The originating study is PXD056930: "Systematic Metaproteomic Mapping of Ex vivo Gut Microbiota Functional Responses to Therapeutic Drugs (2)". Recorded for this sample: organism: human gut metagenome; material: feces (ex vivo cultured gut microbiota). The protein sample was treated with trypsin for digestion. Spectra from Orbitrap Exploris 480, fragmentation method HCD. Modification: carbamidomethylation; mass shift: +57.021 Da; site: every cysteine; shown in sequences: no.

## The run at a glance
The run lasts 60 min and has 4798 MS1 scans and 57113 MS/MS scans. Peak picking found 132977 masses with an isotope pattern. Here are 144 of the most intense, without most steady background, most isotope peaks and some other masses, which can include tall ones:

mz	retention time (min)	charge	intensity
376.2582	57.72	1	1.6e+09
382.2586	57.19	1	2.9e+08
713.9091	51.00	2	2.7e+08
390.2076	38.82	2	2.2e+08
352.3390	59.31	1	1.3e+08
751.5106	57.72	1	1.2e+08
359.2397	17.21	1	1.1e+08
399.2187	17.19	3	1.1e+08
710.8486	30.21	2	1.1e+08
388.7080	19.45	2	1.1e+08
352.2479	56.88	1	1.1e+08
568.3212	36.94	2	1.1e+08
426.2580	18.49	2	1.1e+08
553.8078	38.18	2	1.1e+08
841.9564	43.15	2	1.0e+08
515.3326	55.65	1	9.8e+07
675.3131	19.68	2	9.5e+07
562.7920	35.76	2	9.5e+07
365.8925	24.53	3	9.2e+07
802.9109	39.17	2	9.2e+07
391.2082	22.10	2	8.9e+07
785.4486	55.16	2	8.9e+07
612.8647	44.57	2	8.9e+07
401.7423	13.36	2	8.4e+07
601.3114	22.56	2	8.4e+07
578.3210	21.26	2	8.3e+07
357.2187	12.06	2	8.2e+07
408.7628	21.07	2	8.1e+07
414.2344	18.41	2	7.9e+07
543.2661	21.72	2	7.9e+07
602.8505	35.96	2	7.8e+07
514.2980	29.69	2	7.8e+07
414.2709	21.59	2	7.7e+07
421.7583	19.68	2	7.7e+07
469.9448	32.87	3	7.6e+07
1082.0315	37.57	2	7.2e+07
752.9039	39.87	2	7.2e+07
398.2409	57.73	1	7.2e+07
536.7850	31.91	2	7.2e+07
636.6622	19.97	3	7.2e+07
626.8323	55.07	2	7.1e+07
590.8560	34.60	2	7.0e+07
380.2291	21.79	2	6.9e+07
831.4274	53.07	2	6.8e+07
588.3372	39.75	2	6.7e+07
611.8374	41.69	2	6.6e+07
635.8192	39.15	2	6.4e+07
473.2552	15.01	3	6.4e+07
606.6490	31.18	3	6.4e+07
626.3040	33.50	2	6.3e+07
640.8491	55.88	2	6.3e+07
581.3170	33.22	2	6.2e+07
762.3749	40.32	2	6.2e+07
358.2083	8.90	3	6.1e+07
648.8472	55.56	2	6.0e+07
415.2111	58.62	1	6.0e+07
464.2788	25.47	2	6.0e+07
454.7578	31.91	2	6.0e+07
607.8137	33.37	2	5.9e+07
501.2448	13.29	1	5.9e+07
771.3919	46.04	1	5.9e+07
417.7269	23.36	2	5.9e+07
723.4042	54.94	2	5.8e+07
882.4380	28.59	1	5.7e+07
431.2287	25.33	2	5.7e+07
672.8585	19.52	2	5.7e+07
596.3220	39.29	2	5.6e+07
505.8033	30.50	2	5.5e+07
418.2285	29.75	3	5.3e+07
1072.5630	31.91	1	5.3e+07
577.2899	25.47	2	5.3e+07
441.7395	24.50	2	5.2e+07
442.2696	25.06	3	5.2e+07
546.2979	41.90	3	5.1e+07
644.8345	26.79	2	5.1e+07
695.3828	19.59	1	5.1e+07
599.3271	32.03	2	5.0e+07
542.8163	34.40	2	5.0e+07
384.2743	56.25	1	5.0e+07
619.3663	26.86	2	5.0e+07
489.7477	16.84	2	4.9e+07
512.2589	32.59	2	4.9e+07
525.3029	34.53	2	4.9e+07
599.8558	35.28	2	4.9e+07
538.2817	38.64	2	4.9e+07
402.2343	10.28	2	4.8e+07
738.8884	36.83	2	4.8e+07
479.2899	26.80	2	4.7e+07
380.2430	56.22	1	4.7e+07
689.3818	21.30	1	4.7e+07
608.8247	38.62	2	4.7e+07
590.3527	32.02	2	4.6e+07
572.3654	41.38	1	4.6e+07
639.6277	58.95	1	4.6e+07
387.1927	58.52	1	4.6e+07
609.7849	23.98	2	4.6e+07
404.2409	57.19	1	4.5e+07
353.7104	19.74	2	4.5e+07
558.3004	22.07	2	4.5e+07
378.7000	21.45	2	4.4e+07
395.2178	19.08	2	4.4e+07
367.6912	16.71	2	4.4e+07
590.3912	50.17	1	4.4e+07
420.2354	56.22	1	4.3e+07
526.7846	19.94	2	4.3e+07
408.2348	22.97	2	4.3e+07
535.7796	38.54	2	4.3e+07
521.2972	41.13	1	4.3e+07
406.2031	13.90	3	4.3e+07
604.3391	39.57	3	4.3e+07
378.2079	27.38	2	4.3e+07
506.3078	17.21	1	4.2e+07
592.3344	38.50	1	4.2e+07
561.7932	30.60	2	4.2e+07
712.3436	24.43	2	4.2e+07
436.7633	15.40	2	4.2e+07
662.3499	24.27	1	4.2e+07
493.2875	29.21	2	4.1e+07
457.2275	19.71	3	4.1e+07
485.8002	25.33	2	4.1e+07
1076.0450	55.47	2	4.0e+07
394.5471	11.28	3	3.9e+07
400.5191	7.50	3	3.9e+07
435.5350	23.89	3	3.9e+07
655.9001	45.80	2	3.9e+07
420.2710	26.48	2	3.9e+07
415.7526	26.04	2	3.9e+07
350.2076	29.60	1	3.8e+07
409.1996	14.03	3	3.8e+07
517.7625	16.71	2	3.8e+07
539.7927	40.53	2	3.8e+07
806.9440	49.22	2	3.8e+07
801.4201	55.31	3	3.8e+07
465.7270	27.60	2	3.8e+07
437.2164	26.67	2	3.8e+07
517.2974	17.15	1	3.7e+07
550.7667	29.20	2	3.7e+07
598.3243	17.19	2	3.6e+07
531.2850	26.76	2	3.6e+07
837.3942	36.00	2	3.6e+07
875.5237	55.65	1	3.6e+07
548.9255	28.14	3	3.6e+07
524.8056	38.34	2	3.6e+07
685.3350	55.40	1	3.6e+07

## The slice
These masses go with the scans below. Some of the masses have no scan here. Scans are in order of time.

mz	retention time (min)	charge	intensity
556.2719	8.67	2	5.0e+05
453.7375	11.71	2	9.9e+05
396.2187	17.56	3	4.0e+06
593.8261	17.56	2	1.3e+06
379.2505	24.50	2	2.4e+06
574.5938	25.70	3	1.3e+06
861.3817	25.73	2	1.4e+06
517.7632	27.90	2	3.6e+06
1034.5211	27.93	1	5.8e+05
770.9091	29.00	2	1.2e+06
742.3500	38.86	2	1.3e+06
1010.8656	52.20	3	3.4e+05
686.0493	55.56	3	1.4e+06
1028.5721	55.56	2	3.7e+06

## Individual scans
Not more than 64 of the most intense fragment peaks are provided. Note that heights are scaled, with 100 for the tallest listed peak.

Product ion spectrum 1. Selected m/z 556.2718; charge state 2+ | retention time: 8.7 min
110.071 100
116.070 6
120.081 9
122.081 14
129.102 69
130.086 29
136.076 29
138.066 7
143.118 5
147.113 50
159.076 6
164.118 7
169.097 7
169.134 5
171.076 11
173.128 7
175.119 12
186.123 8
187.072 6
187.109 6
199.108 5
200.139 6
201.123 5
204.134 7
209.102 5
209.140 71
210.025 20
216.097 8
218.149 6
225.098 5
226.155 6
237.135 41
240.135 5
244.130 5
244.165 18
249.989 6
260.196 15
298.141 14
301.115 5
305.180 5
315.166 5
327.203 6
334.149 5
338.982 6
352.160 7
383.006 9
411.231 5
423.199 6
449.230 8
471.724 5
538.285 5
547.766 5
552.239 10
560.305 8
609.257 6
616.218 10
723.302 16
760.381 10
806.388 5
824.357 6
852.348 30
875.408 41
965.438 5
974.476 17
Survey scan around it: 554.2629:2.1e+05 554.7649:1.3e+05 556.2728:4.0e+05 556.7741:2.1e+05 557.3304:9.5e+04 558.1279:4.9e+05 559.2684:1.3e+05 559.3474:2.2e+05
Best hit: HVDAEGNEIK
Reliability: very strong, 99%
Interpreted peaks: {"147.113": "y1", "260.196": "y2", "560.305": "y5", "760.381": "y7", "875.408": "y8", "974.476": "y9", "237.135": "b2", "352.160": "b3", "423.199": "b4", "552.239": "b5", "609.257": "b6", "723.302": "b7", "852.348": "b8", "965.438": "b9", "129.102": "y1-H2O", "130.086": "y1-NH3", "334.149": "b3-H2O", "209.140": "a2", "824.357": "a8", "547.766": "parent-NH3^2", "159.076": "DA-CO internal", "187.072": "DA internal", "301.115": "EGN internal", "110.071": "immonium H"}

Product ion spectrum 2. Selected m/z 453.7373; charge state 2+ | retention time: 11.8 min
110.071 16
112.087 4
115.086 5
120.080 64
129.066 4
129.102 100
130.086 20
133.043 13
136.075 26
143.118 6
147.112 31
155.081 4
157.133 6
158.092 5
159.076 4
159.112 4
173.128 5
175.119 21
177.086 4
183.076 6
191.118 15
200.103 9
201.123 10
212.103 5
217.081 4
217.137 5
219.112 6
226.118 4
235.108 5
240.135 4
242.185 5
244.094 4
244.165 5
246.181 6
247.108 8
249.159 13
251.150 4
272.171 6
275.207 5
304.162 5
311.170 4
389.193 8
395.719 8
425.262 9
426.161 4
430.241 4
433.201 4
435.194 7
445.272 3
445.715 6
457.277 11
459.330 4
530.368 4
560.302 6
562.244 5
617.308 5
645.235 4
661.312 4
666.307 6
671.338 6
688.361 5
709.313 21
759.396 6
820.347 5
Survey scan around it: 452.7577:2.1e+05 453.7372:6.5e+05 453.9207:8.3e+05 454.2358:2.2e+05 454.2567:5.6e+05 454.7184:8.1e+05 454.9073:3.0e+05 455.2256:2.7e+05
Best hit: FAQDAGAVK
Reliability: very strong, 99%
Interpreted peaks: {"147.112": "y1", "246.181": "y2", "445.272": "y5", "560.302": "y6", "688.361": "y7", "759.396": "y8", "219.112": "b2", "129.102": "y1-H2O", "130.086": "y1-NH3", "671.338": "y7-NH3", "191.118": "a2", "200.103": "AGA internal", "244.094": "DAG internal", "120.080": "immonium F"}

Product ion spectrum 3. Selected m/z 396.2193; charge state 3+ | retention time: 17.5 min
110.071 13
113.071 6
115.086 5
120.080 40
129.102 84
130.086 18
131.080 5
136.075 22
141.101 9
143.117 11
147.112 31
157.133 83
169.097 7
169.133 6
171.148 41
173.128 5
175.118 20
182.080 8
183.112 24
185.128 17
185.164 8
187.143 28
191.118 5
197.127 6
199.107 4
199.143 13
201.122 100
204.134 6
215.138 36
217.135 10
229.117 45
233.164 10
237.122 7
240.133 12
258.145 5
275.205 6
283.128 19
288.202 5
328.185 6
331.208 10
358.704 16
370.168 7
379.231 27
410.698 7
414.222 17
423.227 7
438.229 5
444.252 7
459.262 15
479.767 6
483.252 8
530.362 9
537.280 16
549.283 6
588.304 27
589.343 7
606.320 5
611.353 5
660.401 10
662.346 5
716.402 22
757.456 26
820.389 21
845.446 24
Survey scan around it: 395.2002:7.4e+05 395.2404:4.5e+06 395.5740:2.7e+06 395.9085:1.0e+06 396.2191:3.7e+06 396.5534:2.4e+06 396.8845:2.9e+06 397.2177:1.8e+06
Best hit: LDIEKEQGVR
Reliability: very strong, 99%
Interpreted peaks: {"175.118": "y1", "331.208": "y3", "459.262": "y4", "588.304": "y5", "716.402": "y6", "358.704": "y6^2", "845.446": "y7", "423.227": "y7^2", "479.767": "y8^2", "537.280": "y9^2", "229.117": "b2", "414.222": "y7-H2O^2", "201.122": "a2"}

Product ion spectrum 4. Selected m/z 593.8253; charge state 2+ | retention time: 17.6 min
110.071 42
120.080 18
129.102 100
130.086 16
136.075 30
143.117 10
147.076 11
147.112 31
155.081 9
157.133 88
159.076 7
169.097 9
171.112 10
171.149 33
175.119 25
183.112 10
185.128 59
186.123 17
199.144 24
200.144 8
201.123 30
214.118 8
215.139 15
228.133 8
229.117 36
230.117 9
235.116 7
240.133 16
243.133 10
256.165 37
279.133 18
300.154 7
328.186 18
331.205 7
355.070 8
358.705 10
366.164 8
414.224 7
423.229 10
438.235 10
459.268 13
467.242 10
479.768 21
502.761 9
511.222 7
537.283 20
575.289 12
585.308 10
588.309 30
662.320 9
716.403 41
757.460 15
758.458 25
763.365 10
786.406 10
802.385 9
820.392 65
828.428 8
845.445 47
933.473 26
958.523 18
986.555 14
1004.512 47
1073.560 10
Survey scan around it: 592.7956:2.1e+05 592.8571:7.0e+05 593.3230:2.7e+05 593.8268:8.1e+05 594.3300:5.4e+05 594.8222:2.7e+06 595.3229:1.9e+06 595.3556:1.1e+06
Same neutral mass as scan 3, in a different charge state and at about the same time. Shared peaks include scan 3's y4, y5, y6, y6^2, y7, y7^2, y8^2 and y9^2.
Best hit: LDIEKEQGVR
Reliability: very strong, 99%
Interpreted peaks: {"175.119": "y1", "331.205": "y3", "459.268": "y4", "588.309": "y5", "716.403": "y6", "358.705": "y6^2", "845.445": "y7", "423.229": "y7^2", "958.523": "y8", "479.768": "y8^2", "1073.560": "y9", "537.283": "y9^2", "229.117": "b2", "414.224": "y7-H2O^2", "201.123": "a2", "585.308": "parent-NH3^2"}

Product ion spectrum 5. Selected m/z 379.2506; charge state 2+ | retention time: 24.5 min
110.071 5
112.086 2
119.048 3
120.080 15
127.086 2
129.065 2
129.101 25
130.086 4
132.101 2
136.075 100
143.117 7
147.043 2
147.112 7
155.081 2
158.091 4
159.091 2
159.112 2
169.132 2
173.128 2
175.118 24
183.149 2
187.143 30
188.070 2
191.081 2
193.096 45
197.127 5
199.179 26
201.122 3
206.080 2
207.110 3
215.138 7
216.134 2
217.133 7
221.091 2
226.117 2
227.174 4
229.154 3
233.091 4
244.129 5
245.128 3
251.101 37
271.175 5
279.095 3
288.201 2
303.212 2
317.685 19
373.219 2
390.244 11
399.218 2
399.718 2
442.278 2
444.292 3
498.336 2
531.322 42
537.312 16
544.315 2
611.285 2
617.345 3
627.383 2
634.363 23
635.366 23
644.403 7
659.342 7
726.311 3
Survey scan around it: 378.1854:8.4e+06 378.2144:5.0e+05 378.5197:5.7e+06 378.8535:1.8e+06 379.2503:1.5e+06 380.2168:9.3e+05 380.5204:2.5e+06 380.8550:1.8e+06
Best hit: LISGVLR
Reliability: strong, 95%
Interpreted peaks: {"175.118": "y1", "288.201": "y2", "444.292": "y4", "531.322": "y5", "644.403": "y6", "227.174": "b2", "158.091": "y1-NH3", "271.175": "y2-NH3", "627.383": "y6-NH3", "199.179": "a2", "112.086": "immonium R-NH3"}

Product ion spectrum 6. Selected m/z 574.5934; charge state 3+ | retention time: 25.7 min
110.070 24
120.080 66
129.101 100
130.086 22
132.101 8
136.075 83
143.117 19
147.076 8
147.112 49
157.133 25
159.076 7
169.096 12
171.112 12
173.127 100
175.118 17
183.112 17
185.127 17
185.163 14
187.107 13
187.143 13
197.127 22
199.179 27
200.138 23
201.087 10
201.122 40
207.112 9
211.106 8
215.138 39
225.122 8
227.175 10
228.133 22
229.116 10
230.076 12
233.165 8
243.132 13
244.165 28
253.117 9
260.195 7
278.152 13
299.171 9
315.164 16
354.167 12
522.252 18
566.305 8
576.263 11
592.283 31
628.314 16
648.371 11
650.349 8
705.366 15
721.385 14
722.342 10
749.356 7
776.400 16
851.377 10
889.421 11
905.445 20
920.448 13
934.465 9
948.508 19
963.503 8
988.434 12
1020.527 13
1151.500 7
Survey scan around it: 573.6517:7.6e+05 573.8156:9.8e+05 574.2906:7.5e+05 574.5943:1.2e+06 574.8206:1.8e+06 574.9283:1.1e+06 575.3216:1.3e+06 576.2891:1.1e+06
Best hit: LNDVEYHESIDEMK
Reliability: very strong, 99%
Interpreted peaks: {"147.112": "y1", "278.152": "y2", "722.342": "y6", "851.377": "y7", "988.434": "y8", "1151.500": "y9", "228.133": "b2", "129.101": "y1-H2O", "130.086": "y1-NH3", "211.106": "b2-NH3", "200.138": "a2", "315.164": "a3", "110.070": "immonium H", "136.075": "immonium Y"}

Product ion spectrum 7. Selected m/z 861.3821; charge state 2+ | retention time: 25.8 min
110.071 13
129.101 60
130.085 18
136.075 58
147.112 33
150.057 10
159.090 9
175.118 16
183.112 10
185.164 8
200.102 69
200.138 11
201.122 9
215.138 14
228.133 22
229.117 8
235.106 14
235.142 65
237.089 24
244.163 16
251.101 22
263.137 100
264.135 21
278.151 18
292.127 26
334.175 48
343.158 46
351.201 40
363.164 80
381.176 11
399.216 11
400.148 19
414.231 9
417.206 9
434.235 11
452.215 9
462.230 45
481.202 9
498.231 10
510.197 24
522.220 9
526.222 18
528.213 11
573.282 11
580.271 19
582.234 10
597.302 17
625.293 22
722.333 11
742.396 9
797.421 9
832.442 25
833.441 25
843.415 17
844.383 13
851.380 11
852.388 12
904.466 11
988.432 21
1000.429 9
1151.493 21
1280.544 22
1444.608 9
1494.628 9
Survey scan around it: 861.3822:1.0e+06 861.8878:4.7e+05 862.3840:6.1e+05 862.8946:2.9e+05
The same neutral mass as scan 6, at another charge and at about the same time. Shared peaks include scan 6's b2, y1, y2, y6, y7, y8 and y9.
Best hit: LNDVEYHESIDEMK
Reliability: strong, 90%
Interpreted peaks: {"147.112": "y1", "278.151": "y2", "522.220": "y4", "722.333": "y6", "851.380": "y7", "988.432": "y8", "1151.493": "y9", "1280.544": "y10", "1494.628": "y12", "228.133": "b2", "343.158": "b3", "1000.429": "b8", "1444.608": "b12", "129.101": "y1-H2O", "130.085": "y1-NH3", "200.138": "a2", "110.071": "immonium H", "136.075": "immonium Y"}

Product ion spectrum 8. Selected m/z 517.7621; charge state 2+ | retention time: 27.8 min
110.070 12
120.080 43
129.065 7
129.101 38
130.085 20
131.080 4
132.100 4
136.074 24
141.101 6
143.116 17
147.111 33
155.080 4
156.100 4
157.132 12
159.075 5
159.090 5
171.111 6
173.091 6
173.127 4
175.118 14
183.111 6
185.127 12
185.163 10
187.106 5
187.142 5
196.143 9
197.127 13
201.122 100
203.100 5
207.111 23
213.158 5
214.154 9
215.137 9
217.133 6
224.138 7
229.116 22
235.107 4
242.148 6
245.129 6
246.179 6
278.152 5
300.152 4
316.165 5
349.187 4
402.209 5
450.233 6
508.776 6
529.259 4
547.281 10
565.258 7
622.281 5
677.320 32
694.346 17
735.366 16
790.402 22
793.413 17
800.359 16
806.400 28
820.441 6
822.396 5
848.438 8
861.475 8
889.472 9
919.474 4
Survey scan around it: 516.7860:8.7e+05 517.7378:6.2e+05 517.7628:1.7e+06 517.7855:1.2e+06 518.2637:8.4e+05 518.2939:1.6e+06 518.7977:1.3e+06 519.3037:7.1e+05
Best hit: DIAGIDTAMK
Reliability: very strong, 99%
Interpreted peaks: {"147.111": "y1", "278.152": "y2", "349.187": "y3", "450.233": "y4", "565.258": "y5", "735.366": "y7", "806.400": "y8", "919.474": "y9", "229.116": "b2", "300.152": "b3", "129.101": "y1-H2O", "130.085": "y1-NH3", "201.122": "a2", "242.148": "IAG internal"}

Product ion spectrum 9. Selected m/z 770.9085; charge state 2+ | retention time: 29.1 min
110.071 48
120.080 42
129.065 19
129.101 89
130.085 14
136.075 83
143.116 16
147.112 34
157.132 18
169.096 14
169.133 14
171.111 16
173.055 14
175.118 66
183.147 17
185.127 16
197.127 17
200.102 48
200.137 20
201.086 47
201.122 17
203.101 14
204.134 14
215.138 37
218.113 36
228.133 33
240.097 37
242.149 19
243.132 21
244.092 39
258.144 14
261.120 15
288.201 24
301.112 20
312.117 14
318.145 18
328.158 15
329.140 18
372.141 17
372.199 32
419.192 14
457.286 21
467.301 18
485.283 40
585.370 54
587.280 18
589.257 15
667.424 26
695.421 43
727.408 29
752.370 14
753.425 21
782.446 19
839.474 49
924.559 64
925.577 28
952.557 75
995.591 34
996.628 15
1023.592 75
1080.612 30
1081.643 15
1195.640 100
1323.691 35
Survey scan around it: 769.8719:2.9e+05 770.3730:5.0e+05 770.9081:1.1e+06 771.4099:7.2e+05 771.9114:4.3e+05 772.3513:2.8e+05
Best hit: GGTRIPISGIAGDQQA
Reliability: very strong, 99%
Interpreted peaks: {"218.113": "y2", "589.257": "y6", "372.199": "b4", "485.283": "b5", "695.421": "b7", "782.446": "b8", "839.474": "b9", "952.557": "b10", "1023.592": "b11", "1080.612": "b12", "1195.640": "b13", "1323.691": "b14", "200.102": "y2-H2O", "201.086": "y2-NH3", "329.140": "y3-NH3", "457.286": "a5", "667.424": "a7", "924.559": "a10", "995.591": "a11", "242.149": "GIA internal", "244.092": "AGD internal", "258.144": "ISG internal", "301.112": "GDQ internal"}

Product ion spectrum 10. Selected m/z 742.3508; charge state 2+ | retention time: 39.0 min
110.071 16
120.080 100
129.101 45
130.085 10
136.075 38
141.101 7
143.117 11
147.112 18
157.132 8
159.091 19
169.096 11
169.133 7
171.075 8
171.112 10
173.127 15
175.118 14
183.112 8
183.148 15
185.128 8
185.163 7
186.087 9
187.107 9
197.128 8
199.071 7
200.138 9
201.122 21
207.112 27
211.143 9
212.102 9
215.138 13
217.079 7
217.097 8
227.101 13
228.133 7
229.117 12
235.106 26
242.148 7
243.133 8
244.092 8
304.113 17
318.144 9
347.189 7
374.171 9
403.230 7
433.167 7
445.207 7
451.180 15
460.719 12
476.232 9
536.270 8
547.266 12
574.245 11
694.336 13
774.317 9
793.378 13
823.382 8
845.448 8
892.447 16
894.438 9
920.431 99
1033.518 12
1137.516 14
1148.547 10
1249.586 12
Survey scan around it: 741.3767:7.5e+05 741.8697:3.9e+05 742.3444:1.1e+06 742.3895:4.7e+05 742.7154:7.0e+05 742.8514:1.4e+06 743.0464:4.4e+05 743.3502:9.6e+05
Best hit: FSTDLPEFAEAEK
Reliability: very strong, 99%
Interpreted peaks: {"147.112": "y1", "347.189": "y3", "476.232": "y4", "547.266": "y5", "694.336": "y6", "823.382": "y7", "920.431": "y8", "460.719": "y8^2", "1033.518": "y9", "1148.547": "y10", "1249.586": "y11", "235.106": "b2", "451.180": "b4", "129.101": "y1-H2O", "130.085": "y1-NH3", "217.097": "b2-H2O", "318.144": "b3-H2O", "433.167": "b4-H2O", "207.112": "a2", "183.148": "LP-CO internal", "199.071": "TD-H2O internal", "201.122": "DL-CO internal", "211.143": "LP internal", "217.079": "TD internal", "227.101": "PE internal", "229.117": "DL internal", "304.113": "STD internal", "374.171": "PEF internal", "445.207": "PEFA internal", "574.245": "PEFAE internal", "120.080": "immonium F"}

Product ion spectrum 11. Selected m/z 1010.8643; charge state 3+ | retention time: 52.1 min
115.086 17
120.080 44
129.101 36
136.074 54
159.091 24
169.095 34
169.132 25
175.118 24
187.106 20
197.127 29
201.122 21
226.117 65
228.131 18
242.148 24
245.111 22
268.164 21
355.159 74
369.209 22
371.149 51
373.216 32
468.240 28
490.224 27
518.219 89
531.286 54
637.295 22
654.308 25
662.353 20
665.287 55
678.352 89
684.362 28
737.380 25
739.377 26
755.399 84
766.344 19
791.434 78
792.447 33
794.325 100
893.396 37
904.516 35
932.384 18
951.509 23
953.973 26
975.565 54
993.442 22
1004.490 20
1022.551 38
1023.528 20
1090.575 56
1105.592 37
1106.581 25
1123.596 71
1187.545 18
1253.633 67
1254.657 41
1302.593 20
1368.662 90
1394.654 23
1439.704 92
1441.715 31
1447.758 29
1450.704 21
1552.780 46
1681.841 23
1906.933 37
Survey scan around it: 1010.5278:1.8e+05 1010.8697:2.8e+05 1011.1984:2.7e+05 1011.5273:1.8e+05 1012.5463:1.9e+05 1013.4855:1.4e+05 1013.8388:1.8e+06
Best hit: AGGKTQNAPVATPQELPDYDAIIFGTPTR at M+2
Reliability: strong, 90%
Interpreted peaks: {"175.118": "y1", "373.216": "y3", "531.286": "y5", "678.352": "y6", "791.434": "y7", "904.516": "y8", "975.565": "y9", "1090.575": "y10", "1253.633": "y11", "1368.662": "y12", "1450.704": "b15", "1441.715": "y27-H2O^2", "1004.490": "parent-NH3^3", "268.164": "APV internal", "355.159": "PQE internal", "369.209": "PVAT internal", "468.240": "PQEL internal", "120.080": "immonium F", "136.074": "immonium Y"}

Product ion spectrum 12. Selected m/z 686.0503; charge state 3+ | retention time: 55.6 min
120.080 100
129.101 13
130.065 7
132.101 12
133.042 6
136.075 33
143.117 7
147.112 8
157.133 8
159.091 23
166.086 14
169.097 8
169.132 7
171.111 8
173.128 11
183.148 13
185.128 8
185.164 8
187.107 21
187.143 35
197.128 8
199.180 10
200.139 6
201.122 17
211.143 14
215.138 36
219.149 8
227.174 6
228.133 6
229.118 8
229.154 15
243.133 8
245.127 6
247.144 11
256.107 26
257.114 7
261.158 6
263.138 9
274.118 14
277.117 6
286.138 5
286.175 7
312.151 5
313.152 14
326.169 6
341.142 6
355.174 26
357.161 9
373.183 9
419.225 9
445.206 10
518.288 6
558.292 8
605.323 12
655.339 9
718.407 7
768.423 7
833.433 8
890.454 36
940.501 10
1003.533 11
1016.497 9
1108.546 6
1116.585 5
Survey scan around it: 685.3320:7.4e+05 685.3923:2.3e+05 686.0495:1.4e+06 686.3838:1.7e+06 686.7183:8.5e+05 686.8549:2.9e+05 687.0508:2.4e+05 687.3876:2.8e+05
Best hit: TLAPLPAFELIGDLSVNTGK
Reliability: very strong, 99%
Interpreted peaks: {"147.112": "y1", "419.225": "y4", "518.288": "y5", "605.323": "y6", "718.407": "y7", "833.433": "y8", "890.454": "y9", "1003.533": "y10", "215.138": "b2", "286.175": "b3", "940.501": "b9", "129.101": "y1-H2O", "187.107": "y2-NH3", "197.128": "b2-H2O", "187.143": "a2", "286.138": "IGD internal", "445.206": "PAFE internal", "558.292": "PAFEL internal", "655.339": "PLPAFE internal", "120.080": "immonium F"}

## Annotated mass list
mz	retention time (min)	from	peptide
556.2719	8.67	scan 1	HVDAEGNEIK
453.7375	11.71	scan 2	FAQDAGAVK
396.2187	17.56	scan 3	LDIEKEQGVR
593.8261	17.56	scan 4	LDIEKEQGVR
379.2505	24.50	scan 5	LISGVLR
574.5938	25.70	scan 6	LNDVEYHESIDEMK
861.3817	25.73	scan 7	LNDVEYHESIDEMK
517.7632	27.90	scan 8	DIAGIDTAMK
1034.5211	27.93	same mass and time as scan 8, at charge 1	DIAGIDTAMK
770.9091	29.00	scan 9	GGTRIPISGIAGDQQA
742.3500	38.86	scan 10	FSTDLPEFAEAEK
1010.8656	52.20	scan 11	AGGKTQNAPVATPQELPDYDAIIFGTPTR at M+2
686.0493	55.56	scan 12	TLAPLPAFELIGDLSVNTGK
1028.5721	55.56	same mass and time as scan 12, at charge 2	TLAPLPAFELIGDLSVNTGK